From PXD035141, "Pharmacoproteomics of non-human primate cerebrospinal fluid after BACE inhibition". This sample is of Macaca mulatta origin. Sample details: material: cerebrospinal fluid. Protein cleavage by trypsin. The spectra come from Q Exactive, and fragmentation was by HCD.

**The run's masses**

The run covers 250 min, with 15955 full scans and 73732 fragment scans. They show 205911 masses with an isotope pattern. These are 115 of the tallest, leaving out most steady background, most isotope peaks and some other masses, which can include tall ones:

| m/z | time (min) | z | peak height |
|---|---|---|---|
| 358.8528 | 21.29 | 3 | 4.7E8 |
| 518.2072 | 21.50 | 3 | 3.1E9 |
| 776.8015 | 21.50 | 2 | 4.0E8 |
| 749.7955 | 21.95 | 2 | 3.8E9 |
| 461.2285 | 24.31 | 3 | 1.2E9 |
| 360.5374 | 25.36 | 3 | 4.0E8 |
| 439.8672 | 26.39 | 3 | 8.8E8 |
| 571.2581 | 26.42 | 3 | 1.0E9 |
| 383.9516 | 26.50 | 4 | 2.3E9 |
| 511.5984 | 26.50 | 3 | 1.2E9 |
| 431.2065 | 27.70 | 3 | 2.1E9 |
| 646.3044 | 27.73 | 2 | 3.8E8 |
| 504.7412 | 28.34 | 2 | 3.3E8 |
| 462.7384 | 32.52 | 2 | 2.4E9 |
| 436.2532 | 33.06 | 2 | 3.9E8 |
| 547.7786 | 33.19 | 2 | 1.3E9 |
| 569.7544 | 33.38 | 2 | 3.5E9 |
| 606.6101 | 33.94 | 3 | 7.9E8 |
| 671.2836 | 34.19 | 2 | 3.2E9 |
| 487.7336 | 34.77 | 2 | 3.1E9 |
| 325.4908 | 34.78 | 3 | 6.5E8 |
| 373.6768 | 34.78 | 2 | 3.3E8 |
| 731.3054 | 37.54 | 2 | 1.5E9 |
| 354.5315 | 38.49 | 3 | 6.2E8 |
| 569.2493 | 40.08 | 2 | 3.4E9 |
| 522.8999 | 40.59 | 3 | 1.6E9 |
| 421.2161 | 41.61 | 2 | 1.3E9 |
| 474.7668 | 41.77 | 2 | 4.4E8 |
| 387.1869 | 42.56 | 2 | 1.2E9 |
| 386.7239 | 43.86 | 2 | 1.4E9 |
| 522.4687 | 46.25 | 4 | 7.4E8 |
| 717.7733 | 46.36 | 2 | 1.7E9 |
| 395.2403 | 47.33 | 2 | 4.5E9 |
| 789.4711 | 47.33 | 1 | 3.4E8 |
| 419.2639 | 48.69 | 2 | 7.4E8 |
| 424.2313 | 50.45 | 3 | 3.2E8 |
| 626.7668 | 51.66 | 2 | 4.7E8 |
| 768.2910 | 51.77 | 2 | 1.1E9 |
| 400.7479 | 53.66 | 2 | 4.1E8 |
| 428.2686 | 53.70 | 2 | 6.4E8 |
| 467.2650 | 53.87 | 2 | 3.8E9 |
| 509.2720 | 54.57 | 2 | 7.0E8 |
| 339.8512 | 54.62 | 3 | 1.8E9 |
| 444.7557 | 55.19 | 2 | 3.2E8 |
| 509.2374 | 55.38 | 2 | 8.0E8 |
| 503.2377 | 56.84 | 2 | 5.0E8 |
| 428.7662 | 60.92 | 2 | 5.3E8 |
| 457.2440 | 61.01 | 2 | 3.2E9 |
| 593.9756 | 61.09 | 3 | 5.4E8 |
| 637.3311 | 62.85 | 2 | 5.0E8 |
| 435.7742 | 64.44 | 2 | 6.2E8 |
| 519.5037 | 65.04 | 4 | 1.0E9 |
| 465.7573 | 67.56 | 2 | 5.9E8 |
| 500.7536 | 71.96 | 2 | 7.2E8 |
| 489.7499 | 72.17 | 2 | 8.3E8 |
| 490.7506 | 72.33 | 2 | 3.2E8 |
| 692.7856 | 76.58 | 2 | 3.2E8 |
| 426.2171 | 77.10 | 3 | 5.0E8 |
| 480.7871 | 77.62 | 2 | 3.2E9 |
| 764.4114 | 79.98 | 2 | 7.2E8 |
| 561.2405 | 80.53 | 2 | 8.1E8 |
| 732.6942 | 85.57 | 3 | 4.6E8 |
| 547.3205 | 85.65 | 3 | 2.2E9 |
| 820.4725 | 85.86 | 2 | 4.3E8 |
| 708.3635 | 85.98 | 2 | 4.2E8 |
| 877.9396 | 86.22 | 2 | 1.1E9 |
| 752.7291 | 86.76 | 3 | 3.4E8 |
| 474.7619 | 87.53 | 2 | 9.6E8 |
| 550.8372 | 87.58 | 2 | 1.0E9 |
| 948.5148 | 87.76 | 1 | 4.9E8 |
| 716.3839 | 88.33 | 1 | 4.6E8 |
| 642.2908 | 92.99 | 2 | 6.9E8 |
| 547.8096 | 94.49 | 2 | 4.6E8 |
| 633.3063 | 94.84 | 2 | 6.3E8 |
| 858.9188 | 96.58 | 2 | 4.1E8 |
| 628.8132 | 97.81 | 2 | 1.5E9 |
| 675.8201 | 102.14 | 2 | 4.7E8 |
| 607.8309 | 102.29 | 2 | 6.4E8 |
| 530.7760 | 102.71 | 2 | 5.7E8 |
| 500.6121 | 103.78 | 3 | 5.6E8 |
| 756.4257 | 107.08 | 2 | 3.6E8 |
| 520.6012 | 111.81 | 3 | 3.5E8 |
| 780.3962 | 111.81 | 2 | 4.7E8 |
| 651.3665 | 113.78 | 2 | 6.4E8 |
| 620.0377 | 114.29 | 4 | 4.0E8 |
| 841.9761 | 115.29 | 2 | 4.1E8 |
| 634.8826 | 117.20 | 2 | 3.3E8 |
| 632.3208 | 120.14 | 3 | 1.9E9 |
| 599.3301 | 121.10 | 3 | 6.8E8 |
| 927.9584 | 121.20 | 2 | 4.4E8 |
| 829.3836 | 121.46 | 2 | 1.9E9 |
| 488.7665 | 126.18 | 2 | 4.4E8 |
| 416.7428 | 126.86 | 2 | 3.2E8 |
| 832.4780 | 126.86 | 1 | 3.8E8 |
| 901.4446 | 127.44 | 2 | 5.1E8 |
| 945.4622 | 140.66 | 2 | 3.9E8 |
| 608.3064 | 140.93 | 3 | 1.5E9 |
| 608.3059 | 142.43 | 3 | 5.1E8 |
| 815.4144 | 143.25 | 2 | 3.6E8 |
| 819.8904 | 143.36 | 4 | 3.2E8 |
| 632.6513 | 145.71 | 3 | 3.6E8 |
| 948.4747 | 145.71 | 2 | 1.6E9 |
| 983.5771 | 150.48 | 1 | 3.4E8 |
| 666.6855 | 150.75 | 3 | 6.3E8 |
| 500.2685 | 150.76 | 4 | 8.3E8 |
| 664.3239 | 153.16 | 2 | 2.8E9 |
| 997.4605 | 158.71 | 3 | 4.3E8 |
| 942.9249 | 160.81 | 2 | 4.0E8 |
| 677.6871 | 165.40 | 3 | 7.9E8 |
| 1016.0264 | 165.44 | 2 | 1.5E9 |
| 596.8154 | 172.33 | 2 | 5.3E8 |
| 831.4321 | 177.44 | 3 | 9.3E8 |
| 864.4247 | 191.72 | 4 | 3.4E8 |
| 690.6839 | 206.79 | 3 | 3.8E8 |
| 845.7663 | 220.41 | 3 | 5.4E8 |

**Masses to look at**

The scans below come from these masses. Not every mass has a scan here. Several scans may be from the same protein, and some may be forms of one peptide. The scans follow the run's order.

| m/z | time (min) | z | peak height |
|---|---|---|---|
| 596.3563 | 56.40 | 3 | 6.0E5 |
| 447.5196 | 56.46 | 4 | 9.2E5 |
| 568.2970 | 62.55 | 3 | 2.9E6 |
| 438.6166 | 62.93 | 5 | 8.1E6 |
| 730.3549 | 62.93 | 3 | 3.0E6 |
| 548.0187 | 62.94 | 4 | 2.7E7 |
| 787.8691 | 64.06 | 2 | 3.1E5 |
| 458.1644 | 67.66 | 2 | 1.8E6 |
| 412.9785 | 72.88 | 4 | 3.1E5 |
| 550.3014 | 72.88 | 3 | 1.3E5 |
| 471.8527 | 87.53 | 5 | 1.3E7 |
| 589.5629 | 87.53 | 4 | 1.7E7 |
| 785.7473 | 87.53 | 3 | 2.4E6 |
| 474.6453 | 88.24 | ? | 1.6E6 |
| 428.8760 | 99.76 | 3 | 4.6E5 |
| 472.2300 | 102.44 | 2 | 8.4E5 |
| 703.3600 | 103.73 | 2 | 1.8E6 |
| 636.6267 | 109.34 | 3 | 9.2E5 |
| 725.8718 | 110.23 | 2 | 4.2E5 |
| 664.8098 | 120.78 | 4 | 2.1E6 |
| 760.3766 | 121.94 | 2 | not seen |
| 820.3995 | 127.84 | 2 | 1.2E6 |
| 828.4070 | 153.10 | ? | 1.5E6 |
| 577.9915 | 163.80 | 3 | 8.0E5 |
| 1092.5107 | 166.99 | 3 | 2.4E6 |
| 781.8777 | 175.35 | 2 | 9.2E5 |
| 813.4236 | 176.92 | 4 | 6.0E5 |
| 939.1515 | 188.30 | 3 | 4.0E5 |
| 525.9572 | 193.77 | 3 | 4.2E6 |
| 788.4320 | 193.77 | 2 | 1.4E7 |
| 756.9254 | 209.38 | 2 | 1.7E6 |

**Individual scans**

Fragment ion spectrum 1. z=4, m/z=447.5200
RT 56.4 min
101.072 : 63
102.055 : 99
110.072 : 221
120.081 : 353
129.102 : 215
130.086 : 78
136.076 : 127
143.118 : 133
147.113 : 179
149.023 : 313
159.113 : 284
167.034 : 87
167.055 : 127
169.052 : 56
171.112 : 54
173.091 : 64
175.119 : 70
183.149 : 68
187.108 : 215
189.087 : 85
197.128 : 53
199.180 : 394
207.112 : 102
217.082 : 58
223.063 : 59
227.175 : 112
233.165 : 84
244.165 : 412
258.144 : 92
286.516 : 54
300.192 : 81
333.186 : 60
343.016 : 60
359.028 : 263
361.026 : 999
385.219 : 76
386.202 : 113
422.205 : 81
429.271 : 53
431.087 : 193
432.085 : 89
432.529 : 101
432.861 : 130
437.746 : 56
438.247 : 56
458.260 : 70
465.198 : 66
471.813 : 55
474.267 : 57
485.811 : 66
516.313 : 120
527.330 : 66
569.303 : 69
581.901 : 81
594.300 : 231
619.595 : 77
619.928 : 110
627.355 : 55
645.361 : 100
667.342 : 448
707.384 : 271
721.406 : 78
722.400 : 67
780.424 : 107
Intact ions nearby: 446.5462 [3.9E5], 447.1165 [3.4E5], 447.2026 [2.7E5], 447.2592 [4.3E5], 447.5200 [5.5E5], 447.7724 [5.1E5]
Leading candidate: IPRPKPAPLTAEIQQK [probable]
Fragment annotation: 147.113 y1, 516.313 y4, 645.361 y5, 429.271 b8 2+, 286.516 b8 3+, 485.811 b9 2+, 129.102 y1-H2O, 130.086 y1-NH3, 258.144 y2-NH3, 385.219 y3-H2O, 386.202 y3-NH3, 175.119 b3-H2O 2+, 527.330 b10-H2O 2+, 183.149 a2, 101.072 Imm-Q, 102.055 Imm-E

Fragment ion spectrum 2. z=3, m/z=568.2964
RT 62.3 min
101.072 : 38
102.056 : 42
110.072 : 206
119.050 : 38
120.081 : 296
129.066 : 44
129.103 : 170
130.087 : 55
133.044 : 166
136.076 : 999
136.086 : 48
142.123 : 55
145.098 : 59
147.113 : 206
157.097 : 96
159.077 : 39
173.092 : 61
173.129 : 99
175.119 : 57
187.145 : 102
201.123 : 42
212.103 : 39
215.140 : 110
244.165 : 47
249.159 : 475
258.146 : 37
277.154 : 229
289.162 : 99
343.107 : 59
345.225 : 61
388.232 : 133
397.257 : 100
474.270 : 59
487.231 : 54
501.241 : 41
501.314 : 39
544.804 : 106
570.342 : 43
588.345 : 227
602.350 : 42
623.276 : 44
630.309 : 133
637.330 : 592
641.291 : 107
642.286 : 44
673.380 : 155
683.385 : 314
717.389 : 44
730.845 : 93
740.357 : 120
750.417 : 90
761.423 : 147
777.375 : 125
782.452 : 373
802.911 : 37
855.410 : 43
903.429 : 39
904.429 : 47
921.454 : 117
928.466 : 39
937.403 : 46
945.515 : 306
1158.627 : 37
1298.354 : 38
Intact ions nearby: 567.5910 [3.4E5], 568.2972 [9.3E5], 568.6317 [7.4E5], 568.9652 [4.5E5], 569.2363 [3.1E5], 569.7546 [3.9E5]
Leading candidate: VGTASENVYVNTAHLK [confident]
Fragment annotation: 147.113 y1, 397.257 y3, 683.385 y6, 782.452 y7, 945.515 y8, 1158.627 y10, 157.097 b2, 258.146 b3, 130.087 y1-NH3, 641.291 b7-H2O, 740.357 b8-H2O, 903.429 b9-H2O, 129.103 a2, 102.056 Imm-E, 110.072 Imm-H, 136.076 Imm-Y

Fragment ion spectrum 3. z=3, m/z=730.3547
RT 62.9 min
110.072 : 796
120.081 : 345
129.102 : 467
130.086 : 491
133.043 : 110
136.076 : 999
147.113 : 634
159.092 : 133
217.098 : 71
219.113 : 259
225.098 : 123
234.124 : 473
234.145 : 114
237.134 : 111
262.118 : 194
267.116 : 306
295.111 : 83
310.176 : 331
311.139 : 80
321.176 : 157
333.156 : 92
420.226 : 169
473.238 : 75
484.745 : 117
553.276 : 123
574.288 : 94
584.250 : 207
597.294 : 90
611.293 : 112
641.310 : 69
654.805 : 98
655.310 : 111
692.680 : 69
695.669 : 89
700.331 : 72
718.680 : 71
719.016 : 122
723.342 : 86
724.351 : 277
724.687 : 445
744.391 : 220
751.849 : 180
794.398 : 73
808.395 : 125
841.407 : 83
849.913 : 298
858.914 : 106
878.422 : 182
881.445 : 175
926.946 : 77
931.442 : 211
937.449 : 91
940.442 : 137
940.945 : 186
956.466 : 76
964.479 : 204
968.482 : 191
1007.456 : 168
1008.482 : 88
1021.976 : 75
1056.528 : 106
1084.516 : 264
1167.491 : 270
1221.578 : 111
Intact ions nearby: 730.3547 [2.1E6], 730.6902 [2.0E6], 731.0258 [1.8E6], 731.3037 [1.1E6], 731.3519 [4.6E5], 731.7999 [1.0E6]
Leading candidate: NFASRPYTFHSHGITYYK [confident]
Fragment annotation: 147.113 y1, 310.176 y2, 473.238 y3, 574.288 y4, 744.391 y6, 881.445 y7, 968.482 y8, 484.745 y8 2+, 553.276 y9 2+, 964.479 y16 2+, 262.118 b2, 333.156 b3, 937.449 b8, 1084.516 b9, 1221.578 b10, 611.293 b10 2+, 654.805 b11 2+, 723.342 b12 2+, 751.849 b13 2+, 808.395 b14 2+, 858.914 b15 2+, 940.442 b16 2+, 1021.976 b17 2+, 129.102 y1-H2O, 130.086 y1-NH3, 849.913 b15-H2O 2+, 931.442 b16-H2O 2+, 234.124 a2, 1056.528 a9, 724.351 precursor-H2O 3+, 724.687 precursor-NH3 3+, 219.113 internal FA, 225.098 internal HS, 110.072 Imm-H, 120.081 Imm-F, 136.076 Imm-Y, 655.310 b11 2+ 13C, 940.945 b16 2+ 13C

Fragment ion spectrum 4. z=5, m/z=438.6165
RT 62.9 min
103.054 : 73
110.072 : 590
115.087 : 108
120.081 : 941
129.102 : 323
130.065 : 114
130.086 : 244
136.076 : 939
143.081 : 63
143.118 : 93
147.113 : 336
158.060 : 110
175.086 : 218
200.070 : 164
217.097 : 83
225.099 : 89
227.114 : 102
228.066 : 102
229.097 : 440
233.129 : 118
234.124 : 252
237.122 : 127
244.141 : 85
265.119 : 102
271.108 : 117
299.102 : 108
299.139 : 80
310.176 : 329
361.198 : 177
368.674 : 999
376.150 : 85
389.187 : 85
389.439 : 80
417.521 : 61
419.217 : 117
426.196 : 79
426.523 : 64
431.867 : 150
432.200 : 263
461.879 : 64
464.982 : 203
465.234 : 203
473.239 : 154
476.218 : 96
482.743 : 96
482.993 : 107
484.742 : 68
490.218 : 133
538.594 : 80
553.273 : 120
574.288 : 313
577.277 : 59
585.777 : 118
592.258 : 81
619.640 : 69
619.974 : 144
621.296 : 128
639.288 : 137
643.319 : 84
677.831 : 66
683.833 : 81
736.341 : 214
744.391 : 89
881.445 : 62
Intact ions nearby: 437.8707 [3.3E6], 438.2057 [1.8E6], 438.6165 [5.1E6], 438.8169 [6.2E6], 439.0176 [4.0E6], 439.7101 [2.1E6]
Same neutral mass as scan 3, at another charge and at about the same time. Recurring here: that scan's y1, y2, y3, y4, y6, y7, y8 2+ and y9 2+.
Leading candidate: NFASRPYTFHSHGITYYK [confident]
Fragment annotation: 147.113 y1, 310.176 y2, 473.239 y3, 237.122 y3 2+, 574.288 y4, 744.391 y6, 881.445 y7, 484.742 y8 2+, 553.273 y9 2+, 538.594 y13 3+, 619.640 y15 3+, 643.319 y16 3+, 129.102 y1-H2O, 130.086 y1-NH3, 234.124 a2, 225.099 internal HS, 244.141 internal SR, 265.119 internal YT, 110.072 Imm-H, 120.081 Imm-F, 136.076 Imm-Y, 619.974 y15 3+ 13C

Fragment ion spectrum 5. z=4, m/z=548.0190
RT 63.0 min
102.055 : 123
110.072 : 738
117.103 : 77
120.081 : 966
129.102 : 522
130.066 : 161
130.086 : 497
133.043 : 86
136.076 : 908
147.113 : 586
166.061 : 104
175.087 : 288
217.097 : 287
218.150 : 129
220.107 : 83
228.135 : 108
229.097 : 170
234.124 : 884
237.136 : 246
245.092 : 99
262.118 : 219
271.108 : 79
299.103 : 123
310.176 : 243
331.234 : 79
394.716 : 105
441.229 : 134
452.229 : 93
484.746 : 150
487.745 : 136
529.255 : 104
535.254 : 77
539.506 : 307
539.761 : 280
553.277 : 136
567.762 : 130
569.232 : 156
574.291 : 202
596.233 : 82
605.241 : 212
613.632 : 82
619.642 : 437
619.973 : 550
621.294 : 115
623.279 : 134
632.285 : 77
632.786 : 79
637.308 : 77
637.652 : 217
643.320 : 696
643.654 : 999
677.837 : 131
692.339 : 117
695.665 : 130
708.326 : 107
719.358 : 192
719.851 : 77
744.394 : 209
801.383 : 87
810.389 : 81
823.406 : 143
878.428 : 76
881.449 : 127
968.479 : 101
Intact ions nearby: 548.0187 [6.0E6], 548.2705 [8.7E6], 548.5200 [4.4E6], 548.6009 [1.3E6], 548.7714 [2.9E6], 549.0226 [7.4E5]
Same neutral mass as scan 4, at another charge and at about the same time. Recurring here: that scan's y2, y4, y6, y7, y8 2+, y9 2+, y15 3+ and y16 3+.
Leading candidate: NFASRPYTFHSHGITYYK [confident]
Fragment annotation: 147.113 y1, 310.176 y2, 574.291 y4, 744.394 y6, 881.449 y7, 441.229 y7 2+, 968.479 y8, 484.746 y8 2+, 553.277 y9 2+, 619.642 y15 3+, 643.320 y16 3+, 692.339 y17 3+, 262.118 b2, 129.102 y1-H2O, 130.086 y1-NH3, 245.092 b2-NH3, 234.124 a2, 110.072 Imm-H, 120.081 Imm-F, 136.076 Imm-Y, 619.973 y15 3+ 13C, 643.654 y16 3+ 13C

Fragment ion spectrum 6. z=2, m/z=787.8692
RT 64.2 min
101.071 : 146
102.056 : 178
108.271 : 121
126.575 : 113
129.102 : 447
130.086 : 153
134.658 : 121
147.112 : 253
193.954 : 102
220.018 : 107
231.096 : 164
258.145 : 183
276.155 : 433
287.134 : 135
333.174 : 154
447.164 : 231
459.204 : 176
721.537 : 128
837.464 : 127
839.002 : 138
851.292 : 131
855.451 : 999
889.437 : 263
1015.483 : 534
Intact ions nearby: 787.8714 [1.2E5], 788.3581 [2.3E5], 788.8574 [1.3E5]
Leading candidate: TGQC[Carbamidomethyl]IC[Carbamidomethyl]PPNTIGEK [confident]
Fragment annotation: 147.112 y1, 276.155 y2, 333.174 y3, 855.451 y8, 1015.483 y9, 287.134 b3, 447.164 b4, 129.102 y1-H2O, 130.086 y1-NH3, 258.145 y2-H2O, 101.071 Imm-Q, 102.056 Imm-E

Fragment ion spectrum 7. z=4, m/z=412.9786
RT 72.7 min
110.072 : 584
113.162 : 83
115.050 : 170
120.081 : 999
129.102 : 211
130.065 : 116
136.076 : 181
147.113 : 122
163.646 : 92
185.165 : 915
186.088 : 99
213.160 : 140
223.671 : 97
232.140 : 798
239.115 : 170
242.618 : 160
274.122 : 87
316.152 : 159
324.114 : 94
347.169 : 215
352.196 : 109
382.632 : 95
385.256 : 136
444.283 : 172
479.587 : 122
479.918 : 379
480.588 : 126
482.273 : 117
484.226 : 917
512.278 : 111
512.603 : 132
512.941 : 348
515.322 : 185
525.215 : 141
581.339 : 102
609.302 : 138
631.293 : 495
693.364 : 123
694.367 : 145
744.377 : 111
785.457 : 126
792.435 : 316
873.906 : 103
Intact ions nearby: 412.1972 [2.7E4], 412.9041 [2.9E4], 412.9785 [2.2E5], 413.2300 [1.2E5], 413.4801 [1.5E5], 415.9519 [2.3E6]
Leading candidate: IVVRPEPNLFHDGR [confident]
Fragment annotation: 232.140 y2, 347.169 y3, 484.226 y4, 242.618 y4 2+, 631.293 y5, 316.152 y5 2+, 744.377 y6, 479.587 y12 3+, 512.603 y13 3+, 213.160 b2, 185.165 a2, 482.273 internal VRPE, 110.072 Imm-H, 120.081 Imm-F

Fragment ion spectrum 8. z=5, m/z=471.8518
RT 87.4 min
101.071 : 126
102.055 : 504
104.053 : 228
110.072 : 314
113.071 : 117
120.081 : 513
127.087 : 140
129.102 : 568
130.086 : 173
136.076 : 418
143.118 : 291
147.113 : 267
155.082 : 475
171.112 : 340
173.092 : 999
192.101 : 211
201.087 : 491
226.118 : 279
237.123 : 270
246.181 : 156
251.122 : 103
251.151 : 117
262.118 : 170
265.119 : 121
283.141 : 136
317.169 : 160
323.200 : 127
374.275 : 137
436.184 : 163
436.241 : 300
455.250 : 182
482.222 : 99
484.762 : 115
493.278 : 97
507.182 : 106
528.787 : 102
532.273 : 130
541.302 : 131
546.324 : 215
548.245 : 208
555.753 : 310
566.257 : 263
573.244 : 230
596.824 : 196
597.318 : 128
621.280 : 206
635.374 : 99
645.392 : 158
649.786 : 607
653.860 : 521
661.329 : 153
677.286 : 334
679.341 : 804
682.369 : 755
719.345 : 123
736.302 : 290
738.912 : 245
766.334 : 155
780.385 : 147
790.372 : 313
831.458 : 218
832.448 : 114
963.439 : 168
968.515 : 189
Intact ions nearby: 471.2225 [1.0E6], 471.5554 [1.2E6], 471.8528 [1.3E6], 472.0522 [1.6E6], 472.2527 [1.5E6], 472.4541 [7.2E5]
Leading candidate: AEEEHLGILGPQLHADVGDKVK [confident]
Fragment annotation: 147.113 y1, 246.181 y2, 374.275 y3, 546.324 y5, 645.392 y6, 323.200 y6 2+, 831.458 y8, 968.515 y9, 484.762 y9 2+, 541.302 y10 2+, 653.860 y12 2+, 436.241 y12 3+, 682.369 y13 2+, 455.250 y13 3+, 738.912 y14 2+, 201.087 b2, 766.334 b7, 661.329 b19 3+, 129.102 y1-H2O, 130.086 y1-NH3, 596.824 y11-NH3 2+, 173.092 a2, 283.141 internal GPQ, 101.071 Imm-Q, 102.055 Imm-E, 110.072 Imm-H

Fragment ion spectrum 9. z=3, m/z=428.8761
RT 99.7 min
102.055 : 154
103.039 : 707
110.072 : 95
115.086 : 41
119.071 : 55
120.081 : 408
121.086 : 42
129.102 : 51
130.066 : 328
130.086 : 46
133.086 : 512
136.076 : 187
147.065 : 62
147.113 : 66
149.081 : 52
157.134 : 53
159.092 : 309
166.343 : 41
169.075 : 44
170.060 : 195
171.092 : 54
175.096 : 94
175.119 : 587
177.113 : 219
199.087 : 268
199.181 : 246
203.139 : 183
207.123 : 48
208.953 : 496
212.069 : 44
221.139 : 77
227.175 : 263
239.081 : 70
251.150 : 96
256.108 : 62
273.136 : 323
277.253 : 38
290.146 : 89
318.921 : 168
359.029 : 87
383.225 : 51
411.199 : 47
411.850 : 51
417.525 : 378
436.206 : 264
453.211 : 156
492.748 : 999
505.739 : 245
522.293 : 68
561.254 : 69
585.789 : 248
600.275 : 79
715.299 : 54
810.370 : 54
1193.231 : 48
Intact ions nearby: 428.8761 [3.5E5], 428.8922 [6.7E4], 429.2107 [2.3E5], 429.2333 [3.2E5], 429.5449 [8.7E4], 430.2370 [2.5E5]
Leading candidate: NWIRDFYDR [confident]
Fragment annotation: 175.119 y1, 290.146 y2, 453.211 y3, 600.275 y4, 715.299 y5, 436.206 y6 2+, 492.748 y7 2+, 585.789 y8 2+, 273.136 a2, 120.081 Imm-F, 136.076 Imm-Y, 159.092 Imm-W, 121.086 Imm-F 13C

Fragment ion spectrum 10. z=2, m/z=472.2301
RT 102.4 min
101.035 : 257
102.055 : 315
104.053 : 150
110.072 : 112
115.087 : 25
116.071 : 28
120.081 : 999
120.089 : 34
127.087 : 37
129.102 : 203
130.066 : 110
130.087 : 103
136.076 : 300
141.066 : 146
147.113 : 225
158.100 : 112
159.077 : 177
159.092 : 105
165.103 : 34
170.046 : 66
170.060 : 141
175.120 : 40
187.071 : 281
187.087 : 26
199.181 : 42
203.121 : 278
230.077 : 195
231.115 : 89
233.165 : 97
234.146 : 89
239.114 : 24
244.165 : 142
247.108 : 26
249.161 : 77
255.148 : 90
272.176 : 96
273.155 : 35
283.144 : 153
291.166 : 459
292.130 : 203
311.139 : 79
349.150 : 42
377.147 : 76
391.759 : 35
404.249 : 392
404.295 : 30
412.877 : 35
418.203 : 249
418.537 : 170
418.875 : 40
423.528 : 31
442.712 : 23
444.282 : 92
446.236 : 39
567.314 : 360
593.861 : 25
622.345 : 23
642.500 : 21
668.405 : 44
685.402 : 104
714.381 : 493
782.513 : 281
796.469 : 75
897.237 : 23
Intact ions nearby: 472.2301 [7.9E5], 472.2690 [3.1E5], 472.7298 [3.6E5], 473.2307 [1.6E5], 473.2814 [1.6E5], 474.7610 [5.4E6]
Leading candidate: [Carbamyl]-GEFYIGSK [probable]
Fragment annotation: 147.113 y1, 234.146 y2, 291.166 y3, 404.249 y4, 567.314 y5, 714.381 y6, 101.035 b1, 230.077 b2, 377.147 b3, 129.102 y1-H2O, 130.087 y1-NH3, 273.155 y3-H2O, 349.150 a3, 283.144 internal FY-CO, 311.139 internal FY, 102.055 Imm-E, 120.081 Imm-F, 136.076 Imm-Y

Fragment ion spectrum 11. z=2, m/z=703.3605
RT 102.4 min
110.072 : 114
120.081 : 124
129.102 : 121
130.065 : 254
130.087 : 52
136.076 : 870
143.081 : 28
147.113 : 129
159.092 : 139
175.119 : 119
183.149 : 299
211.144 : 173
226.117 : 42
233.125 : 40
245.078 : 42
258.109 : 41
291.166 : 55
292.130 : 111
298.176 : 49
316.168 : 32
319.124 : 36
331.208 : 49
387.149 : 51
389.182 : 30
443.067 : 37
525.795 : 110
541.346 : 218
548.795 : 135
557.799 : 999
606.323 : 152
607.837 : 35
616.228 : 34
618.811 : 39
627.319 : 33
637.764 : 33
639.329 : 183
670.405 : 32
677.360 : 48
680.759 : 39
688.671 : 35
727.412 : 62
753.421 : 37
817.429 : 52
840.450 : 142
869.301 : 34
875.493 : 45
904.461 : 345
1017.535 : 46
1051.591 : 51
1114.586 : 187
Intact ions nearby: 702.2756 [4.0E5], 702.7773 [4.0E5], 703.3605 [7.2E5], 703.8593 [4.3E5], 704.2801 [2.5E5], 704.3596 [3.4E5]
Leading candidate: GAYPLSM[Oxidation]EPIGVR [confident]
Fragment annotation: 175.119 y1, 331.208 y3, 541.346 y5, 817.429 y7, 904.461 y8, 1017.535 y9, 1114.586 y10, 557.799 y10 2+, 639.329 y11 2+, 292.130 b3, 389.182 b4, 753.421 y7-CH4SO, 548.795 y10-H2O 2+, 183.149 internal PL-CO, 211.144 internal PL, 298.176 internal PLS, 136.076 Imm-Y

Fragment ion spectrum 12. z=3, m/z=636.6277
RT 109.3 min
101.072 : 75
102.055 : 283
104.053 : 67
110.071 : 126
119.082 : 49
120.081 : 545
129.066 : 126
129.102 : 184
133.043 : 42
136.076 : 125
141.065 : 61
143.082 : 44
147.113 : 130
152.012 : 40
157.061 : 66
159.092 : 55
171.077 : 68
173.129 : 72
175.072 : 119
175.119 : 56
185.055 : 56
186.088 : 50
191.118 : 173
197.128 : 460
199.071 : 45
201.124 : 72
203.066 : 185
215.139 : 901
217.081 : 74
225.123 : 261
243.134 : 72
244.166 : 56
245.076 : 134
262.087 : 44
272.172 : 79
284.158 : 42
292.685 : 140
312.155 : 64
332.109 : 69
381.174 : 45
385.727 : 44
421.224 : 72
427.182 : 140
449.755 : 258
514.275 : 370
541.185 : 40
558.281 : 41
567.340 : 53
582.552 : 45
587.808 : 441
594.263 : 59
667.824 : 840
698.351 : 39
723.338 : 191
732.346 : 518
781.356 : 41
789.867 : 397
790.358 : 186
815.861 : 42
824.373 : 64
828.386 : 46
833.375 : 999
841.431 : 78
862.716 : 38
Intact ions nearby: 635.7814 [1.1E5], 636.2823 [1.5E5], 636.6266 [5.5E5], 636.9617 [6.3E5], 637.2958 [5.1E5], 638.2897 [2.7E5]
Leading candidate: ELSDEC[Carbamidomethyl]FEQWGVRPR [confident]
Fragment annotation: 175.119 y1, 272.172 y2, 292.685 y5 2+, 385.727 y6 2+, 449.755 y7 2+, 514.275 y8 2+, 587.808 y9 2+, 667.824 y10 2+, 732.346 y11 2+, 789.867 y12 2+, 833.375 y13 2+, 243.134 b2, 567.340 y5-NH3, 723.338 y11-H2O 2+, 824.373 y13-H2O 2+, 225.123 b2-H2O, 312.155 b3-H2O, 427.182 b4-H2O, 102.055 a1, 215.139 a2, 173.129 internal LS-CO, 175.072 internal SD-CO, 185.055 internal SD-H2O, 201.124 internal LS, 203.066 internal SD, 217.081 internal DE-CO, 245.076 internal DE, 332.109 internal SDE, 101.072 Imm-Q, 120.081 Imm-F, 133.043 Imm-C(cam), 159.092 Imm-W

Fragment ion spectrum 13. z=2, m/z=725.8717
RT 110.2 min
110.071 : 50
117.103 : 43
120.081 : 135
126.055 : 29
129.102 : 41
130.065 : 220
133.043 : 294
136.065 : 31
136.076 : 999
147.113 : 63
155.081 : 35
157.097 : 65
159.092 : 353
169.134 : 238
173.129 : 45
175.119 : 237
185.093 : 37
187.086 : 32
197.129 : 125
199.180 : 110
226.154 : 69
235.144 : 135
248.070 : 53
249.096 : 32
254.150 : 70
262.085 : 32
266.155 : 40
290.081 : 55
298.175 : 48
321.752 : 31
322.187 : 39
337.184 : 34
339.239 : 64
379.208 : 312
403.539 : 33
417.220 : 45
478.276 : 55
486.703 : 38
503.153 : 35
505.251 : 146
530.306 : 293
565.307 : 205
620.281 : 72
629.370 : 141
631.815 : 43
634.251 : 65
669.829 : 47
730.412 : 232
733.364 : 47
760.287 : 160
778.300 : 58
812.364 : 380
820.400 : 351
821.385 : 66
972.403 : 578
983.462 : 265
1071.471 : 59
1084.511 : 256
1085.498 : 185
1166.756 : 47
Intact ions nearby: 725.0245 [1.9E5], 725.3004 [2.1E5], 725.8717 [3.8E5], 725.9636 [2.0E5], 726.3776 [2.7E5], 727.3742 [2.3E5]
Leading candidate: IGPVTYSIDGC[Carbamidomethyl]IR [confident]
Fragment annotation: 175.119 y1, 505.251 y4, 620.281 y5, 733.364 y6, 820.400 y7, 983.462 y8, 1084.511 y9, 631.815 y11-H2O 2+, 254.150 internal GPV, 298.175 internal PVT, 133.043 Imm-C(cam), 136.076 Imm-Y

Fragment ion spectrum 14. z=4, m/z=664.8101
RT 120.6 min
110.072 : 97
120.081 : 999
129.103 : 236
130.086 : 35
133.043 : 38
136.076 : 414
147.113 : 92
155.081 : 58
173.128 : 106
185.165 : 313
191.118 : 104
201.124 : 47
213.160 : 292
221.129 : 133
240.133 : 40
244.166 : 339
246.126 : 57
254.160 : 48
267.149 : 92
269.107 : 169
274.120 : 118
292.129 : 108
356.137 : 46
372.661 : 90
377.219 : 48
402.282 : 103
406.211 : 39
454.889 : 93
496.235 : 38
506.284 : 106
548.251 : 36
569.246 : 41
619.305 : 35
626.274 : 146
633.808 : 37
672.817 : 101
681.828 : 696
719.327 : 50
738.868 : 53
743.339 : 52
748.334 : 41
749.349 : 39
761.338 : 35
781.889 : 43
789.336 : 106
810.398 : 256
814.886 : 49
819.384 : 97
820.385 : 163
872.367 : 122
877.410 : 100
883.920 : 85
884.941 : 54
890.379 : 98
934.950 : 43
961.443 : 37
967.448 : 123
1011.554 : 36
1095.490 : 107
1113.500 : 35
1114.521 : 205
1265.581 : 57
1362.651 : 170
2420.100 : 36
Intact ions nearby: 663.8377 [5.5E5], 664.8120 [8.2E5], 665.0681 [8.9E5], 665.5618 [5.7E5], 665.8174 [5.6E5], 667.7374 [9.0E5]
Leading candidate: MHSVNGYTFGSLPGLSMC[Carbamidomethyl]AEDRVK [probable]
Fragment annotation: 147.113 y1, 402.282 y3, 877.410 y7, 1095.490 y9, 548.251 y9 2+, 1362.651 y12, 681.828 y12 2+, 454.889 y12 3+, 781.889 y14 2+, 810.398 y15 2+, 883.920 y16 2+, 269.107 b2, 356.137 b3, 569.246 b5, 626.274 b6, 789.336 b7, 890.379 b8, 129.103 y1-H2O, 130.086 y1-NH3, 672.817 y12-H2O 2+, 872.367 b8-H2O, 761.338 a7, 155.081 internal PG, 173.128 internal SL-CO, 201.124 internal SL, 274.120 internal FGS-H2O, 292.129 internal FGS, 110.072 Imm-H, 120.081 Imm-F, 133.043 Imm-C(cam), 136.076 Imm-Y

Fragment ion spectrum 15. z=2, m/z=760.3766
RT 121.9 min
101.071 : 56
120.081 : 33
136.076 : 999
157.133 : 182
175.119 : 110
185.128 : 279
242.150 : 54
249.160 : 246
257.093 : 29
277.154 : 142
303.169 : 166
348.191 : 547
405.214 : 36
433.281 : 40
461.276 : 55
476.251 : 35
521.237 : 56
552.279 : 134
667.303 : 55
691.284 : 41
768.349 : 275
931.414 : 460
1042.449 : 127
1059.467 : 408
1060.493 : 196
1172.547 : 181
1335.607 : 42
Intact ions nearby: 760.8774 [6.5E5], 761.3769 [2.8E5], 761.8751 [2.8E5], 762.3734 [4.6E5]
Leading candidate: ALYLQYTDETFR [confident]
Fragment annotation: 175.119 y1, 552.279 y4, 667.303 y5, 768.349 y6, 931.414 y7, 1059.467 y8, 1172.547 y9, 1335.607 y10, 185.128 b2, 348.191 b3, 461.276 b4, 1042.449 y8-NH3, 521.237 y8-H2O 2+, 157.133 a2, 433.281 a4, 242.150 internal LQ, 249.160 internal LY-CO, 277.154 internal LY, 405.214 internal YLQ, 101.071 Imm-Q, 120.081 Imm-F, 136.076 Imm-Y

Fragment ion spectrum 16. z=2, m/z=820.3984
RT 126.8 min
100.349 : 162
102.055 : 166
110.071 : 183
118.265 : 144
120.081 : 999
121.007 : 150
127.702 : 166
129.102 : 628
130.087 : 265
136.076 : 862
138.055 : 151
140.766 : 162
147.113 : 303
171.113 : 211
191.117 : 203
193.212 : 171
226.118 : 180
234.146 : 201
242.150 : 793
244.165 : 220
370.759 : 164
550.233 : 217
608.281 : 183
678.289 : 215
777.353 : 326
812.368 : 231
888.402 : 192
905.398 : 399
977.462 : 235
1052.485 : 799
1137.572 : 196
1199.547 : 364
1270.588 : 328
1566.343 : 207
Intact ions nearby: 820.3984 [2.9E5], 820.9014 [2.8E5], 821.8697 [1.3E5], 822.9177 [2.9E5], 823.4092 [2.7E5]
Leading candidate: AGLQAFFQVQEC[Carbamidomethyl]NK [confident]
Fragment annotation: 147.113 y1, 550.233 y4, 678.289 y5, 777.353 y6, 905.398 y7, 1052.485 y8, 1199.547 y9, 1270.588 y10, 242.150 b3, 129.102 y1-H2O, 130.087 y1-NH3, 888.402 y7-NH3, 171.113 internal GL, 102.055 Imm-E, 120.081 Imm-F

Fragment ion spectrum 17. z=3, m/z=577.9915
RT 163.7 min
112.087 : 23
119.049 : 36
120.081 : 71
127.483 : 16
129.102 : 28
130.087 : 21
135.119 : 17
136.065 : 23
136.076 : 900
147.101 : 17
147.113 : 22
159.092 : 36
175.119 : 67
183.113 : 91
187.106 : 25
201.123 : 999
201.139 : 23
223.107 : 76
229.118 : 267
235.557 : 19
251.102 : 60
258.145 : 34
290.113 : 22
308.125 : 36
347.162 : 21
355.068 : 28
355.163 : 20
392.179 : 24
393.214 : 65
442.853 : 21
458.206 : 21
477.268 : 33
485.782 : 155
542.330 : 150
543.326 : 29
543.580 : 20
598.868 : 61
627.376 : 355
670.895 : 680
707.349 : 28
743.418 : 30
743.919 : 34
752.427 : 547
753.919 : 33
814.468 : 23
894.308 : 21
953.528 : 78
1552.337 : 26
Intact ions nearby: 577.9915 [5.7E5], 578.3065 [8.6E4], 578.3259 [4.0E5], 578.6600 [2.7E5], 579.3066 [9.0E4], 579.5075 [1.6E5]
Leading candidate: DLYSGLIGPLIVC[Carbamidomethyl]RR [confident]
Fragment annotation: 175.119 y1, 485.782 y8 2+, 542.330 y9 2+, 598.868 y10 2+, 627.376 y11 2+, 670.895 y12 2+, 752.427 y13 2+, 229.118 b2, 392.179 b3, 953.528 y8-NH3, 477.268 y8-NH3 2+, 743.418 y13-H2O 2+, 743.919 y13-NH3 2+, 201.123 a2, 223.107 internal YS-CO, 251.102 internal YS, 258.145 internal SGL, 290.113 internal YSG-H2O, 308.125 internal YSG, 112.087 Imm-R-NH3, 136.076 Imm-Y

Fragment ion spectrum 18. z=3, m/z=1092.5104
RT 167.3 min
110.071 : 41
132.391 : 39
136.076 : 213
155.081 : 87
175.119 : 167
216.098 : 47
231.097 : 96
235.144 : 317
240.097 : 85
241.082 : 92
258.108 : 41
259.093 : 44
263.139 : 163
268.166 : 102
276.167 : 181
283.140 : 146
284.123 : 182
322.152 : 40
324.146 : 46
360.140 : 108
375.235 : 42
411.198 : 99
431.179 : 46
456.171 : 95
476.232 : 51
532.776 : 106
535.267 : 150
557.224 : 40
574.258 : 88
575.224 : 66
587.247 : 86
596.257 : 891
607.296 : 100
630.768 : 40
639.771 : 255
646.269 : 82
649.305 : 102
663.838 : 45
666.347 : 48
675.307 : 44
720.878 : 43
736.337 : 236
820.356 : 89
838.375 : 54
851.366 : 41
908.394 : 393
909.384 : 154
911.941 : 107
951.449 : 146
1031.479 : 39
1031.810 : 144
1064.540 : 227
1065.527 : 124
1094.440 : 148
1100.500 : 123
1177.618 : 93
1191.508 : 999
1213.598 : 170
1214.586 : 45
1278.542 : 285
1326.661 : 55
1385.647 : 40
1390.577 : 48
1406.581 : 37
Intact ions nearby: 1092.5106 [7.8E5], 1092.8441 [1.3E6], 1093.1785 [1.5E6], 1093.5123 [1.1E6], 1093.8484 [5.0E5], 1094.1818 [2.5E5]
Leading candidate: VYPGQQYTYLLLATEEQSPGEGDSNC[Carbamidomethyl]VTR [confident]
Fragment annotation: 175.119 y1, 276.167 y2, 375.235 y3, 535.267 y4, 649.305 y5, 736.337 y6, 851.366 y7, 908.394 y8, 1094.440 y10, 1191.508 y11, 596.257 y11 2+, 1278.542 y12, 639.771 y12 2+, 1406.581 y13, 263.139 b2, 1100.500 b9, 1213.598 b10, 1326.661 b11, 587.247 y11-H2O 2+, 630.768 y12-H2O 2+, 235.144 a2, 155.081 internal PG, 216.098 internal QS, 231.097 internal TE, 240.097 internal EQ-H2O, 241.082 internal EE-H2O, 258.108 internal EQ, 259.093 internal EE, 283.140 internal PGQ, 284.123 internal PGE, 360.140 internal TEE, 411.198 internal PGQQ, 431.179 internal ATEE, 456.171 internal PGEGD, 574.258 internal PGQQY, 675.307 internal PGQQYT, 136.076 Imm-Y

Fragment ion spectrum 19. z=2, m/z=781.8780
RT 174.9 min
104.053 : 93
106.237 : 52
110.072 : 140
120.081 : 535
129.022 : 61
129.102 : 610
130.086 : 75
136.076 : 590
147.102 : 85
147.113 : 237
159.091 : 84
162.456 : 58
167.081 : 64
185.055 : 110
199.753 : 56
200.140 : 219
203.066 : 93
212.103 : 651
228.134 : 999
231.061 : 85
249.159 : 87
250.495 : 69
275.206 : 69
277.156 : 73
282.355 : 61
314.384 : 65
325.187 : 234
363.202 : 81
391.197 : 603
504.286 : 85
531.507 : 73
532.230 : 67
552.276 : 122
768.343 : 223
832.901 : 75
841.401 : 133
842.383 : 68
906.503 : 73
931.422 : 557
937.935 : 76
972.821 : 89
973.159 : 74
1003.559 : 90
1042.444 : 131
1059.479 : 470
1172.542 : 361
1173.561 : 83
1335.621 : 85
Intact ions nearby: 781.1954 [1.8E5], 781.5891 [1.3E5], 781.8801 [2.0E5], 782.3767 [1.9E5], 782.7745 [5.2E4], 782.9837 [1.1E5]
Relative to scan 15, the neutral mass is about 43.00 Da heavier. The peaks in common include that scan's y4, y6, y7, y8, y9 and y10. Moved by the same mass: that scan's b2 to 228.134, b3 to 391.197, b4 to 504.286.
Leading candidate: [Carbamyl]-ALYLQYTDETFR [probable]
Fragment annotation: 552.276 y4, 768.343 y6, 931.422 y7, 1059.479 y8, 1172.542 y9, 1335.621 y10, 228.134 b2, 391.197 b3, 504.286 b4, 1042.444 y8-NH3, 200.140 a2, 363.202 a3, 249.159 internal LY-CO, 277.156 internal LY, 120.081 Imm-F, 136.076 Imm-Y

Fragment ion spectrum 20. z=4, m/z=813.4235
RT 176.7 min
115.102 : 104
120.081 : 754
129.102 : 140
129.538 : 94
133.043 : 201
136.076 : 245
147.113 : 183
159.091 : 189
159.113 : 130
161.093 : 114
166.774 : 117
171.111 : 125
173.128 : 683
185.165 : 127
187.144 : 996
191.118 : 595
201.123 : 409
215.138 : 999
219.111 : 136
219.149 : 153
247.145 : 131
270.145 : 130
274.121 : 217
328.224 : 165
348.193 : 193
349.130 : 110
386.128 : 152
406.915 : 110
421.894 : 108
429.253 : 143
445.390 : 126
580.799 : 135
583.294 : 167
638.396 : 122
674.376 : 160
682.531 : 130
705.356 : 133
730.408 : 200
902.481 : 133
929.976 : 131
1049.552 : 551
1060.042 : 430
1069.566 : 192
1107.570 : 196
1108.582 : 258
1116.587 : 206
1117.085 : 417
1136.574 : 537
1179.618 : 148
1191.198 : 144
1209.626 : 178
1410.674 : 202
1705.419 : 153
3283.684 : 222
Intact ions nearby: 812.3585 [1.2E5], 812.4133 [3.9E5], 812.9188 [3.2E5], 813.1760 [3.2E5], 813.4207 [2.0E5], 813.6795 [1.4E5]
Leading candidate: LSSTGSGLQWLTGALHLC[Carbamidomethyl]SPLTSQDIQHLK at M+2 [possible]
Fragment annotation: 147.113 y1, 638.396 y5, 1069.566 y9, 1060.042 y19 2+, 1116.587 y20 2+, 1209.626 y21 2+, 201.123 b2, 129.102 y1-H2O, 1107.570 y20-H2O 2+, 270.145 b3-H2O, 173.128 a2, 133.043 Imm-C(cam), 159.091 Imm-W, 1117.085 y20 2+ 13C

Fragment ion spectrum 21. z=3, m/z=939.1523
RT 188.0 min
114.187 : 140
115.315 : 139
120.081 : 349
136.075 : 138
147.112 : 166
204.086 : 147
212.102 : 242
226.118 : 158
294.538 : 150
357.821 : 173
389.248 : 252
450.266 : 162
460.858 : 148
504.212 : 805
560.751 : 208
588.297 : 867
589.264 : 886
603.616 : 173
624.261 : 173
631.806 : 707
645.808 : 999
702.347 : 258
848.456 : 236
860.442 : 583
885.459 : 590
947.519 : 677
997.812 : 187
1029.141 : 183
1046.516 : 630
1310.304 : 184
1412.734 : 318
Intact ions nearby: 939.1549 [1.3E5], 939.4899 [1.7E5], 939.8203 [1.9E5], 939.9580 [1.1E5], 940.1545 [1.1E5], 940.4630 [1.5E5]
Leading candidate: no peptide assigned

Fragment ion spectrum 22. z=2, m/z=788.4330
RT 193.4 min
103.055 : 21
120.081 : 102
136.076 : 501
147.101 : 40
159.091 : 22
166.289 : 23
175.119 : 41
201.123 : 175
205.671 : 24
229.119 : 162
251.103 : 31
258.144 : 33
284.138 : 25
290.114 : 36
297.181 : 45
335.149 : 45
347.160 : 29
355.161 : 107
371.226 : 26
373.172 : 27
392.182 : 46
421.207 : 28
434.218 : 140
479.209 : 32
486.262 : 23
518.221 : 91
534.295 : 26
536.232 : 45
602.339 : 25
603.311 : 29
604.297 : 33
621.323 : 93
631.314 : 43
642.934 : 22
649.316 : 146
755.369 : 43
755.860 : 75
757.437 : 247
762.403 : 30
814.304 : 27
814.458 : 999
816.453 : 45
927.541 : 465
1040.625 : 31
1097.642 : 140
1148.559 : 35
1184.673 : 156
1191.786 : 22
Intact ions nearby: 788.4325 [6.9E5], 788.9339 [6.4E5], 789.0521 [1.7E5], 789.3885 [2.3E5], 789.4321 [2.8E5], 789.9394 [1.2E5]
Against scan 17, this peptide measures about 156.10 Da lighter. The peaks in common include that scan's b2, b3 and y1.
Leading candidate: DLYSGLIGPLIVC[Carbamidomethyl]R [confident]
Fragment annotation: 175.119 y1, 335.149 y2, 434.218 y3, 757.437 y6, 814.458 y7, 927.541 y8, 1040.625 y9, 1097.642 y10, 1184.673 y11, 229.119 b2, 392.182 b3, 479.209 b4, 536.232 b5, 649.316 b6, 762.403 b7, 518.221 b5-H2O, 631.314 b6-H2O, 201.123 a2, 621.323 a6, 251.103 internal YS, 258.144 internal SGL, 371.226 internal SGLI, 421.207 internal LYSG, 136.076 Imm-Y

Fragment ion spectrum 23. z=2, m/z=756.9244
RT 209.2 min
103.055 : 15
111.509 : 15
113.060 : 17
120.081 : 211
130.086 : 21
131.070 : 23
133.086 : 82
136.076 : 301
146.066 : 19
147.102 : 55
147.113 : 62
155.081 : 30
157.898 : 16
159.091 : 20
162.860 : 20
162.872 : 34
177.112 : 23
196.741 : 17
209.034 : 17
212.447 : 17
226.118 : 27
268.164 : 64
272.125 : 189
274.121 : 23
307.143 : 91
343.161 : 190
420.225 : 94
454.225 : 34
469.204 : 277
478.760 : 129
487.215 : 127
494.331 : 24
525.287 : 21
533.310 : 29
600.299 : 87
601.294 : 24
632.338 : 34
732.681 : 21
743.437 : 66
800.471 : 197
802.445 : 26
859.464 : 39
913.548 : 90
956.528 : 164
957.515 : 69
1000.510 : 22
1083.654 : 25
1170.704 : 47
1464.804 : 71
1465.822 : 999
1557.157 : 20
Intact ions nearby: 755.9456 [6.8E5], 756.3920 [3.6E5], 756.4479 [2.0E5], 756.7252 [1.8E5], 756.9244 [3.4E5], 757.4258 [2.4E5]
Leading candidate: [Carbamyl]-DIASGLIGPLIIC[Carbamidomethyl]K [probable]
Fragment annotation: 147.113 y1, 307.143 y2, 420.225 y3, 533.310 y4, 743.437 y6, 800.471 y7, 913.548 y8, 1083.654 y10, 1170.704 y11, 272.125 b2, 343.161 b3, 487.215 b5, 600.299 b6, 130.086 y1-NH3, 469.204 b5-H2O, 268.164 internal IGP

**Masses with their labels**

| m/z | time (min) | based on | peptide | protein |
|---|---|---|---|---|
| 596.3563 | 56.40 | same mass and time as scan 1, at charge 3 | IPRPKPAPLTAEIQQK | CTSC |
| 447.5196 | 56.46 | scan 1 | IPRPKPAPLTAEIQQK | CTSC |
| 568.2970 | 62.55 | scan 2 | VGTASENVYVNTAHLK | CTSC |
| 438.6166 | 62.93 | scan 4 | NFASRPYTFHSHGITYYK | Ceruloplasmin (F7GFB4) |
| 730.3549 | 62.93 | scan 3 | NFASRPYTFHSHGITYYK | Ceruloplasmin (F7GFB4) |
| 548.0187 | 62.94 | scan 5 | NFASRPYTFHSHGITYYK | Ceruloplasmin (F7GFB4) |
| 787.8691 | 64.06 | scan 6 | TGQC[Carbamidomethyl]IC[Carbamidomethyl]PPNTIGEK | Laminin subunit alpha-2 (G7MQE4) |
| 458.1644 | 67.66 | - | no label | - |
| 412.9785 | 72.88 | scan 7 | IVVRPEPNLFHDGR | Laminin subunit alpha-2 (G7MQE4) |
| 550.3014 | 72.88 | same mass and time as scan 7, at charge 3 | IVVRPEPNLFHDGR | Laminin subunit alpha-2 (G7MQE4) |
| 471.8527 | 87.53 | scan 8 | AEEEHLGILGPQLHADVGDKVK | Ceruloplasmin (F7GFB4) |
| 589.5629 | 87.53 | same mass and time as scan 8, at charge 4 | AEEEHLGILGPQLHADVGDKVK | Ceruloplasmin (F7GFB4) |
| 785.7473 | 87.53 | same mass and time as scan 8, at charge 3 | AEEEHLGILGPQLHADVGDKVK | Ceruloplasmin (F7GFB4) |
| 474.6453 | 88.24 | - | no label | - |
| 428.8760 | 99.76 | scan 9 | NWIRDFYDR | PRCP |
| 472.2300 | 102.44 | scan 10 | [Carbamyl]-GEFYIGSK | Ceruloplasmin (F7GFB4) |
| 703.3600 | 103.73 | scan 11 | GAYPLSM[Oxidation]EPIGVR | Ceruloplasmin (F7GFB4) |
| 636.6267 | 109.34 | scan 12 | ELSDEC[Carbamidomethyl]FEQWGVRPR | PRCP |
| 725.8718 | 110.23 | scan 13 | IGPVTYSIDGC[Carbamidomethyl]IR | Laminin subunit alpha-2 (G7MQE4) |
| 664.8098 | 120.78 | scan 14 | MHSVNGYTFGSLPGLSMC[Carbamidomethyl]AEDRVK | Ceruloplasmin (F7GFB4) |
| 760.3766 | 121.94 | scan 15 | ALYLQYTDETFR | Ceruloplasmin (F7GFB4) |
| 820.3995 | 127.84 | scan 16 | AGLQAFFQVQEC[Carbamidomethyl]NK | Ceruloplasmin (F7GFB4) |
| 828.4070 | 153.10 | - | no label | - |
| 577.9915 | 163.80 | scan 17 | DLYSGLIGPLIVC[Carbamidomethyl]RR | Ceruloplasmin (F7GFB4) |
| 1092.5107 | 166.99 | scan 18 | VYPGQQYTYLLLATEEQSPGEGDSNC[Carbamidomethyl]VTR | Ceruloplasmin (F7GFB4) |
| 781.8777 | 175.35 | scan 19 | [Carbamyl]-ALYLQYTDETFR | Ceruloplasmin (F7GFB4) |
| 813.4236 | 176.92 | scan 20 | LSSTGSGLQWLTGALHLC[Carbamidomethyl]SPLTSQDIQHLK at M+2 (uncertain) | PRCP, if the peptide is right |
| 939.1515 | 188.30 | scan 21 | no label | - |
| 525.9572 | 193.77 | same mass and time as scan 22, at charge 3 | DLYSGLIGPLIVC[Carbamidomethyl]R | Ceruloplasmin (F7GFB4) |
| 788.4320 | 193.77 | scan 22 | DLYSGLIGPLIVC[Carbamidomethyl]R | Ceruloplasmin (F7GFB4) |
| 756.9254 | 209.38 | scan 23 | [Carbamyl]-DIASGLIGPLIIC[Carbamidomethyl]K | Ceruloplasmin (F7GFB4) |

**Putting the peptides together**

- Scans 1 and 2: 2 peptides of Dipeptidyl peptidase 1 (CTSC, H9FNY7). These scans cover residues 142-157 and 212-227 of its 463 residues.
- Scans 3, 4, 5, 8, 10, 11, 14, 15, 16, 17, 18, 19, 22 and 23: 11 peptides of Ceruloplasmin (CP, F7GFB4). These scans cover residues 70-81, 111-128, 149-177, 188-201, 259-282, 346-359, 469-481, 771-778, 800-821 and 888-902 of its 1090 residues.
- Scans 6, 7 and 13: 3 peptides of Laminin subunit alpha-2 (EGK_15361, G7MQE4). These scans cover residues 1027-1040, 2610-2623 and 2900-2912 of its 3123 residues.
- Scans 9 and 12: 2 peptides of Lysosomal Pro-X carboxypeptidase (PRCP, A0A1D5QEN9). These scans cover residues 409-423 and 503-511 of its 516 residues. Scan 20 may belong here too.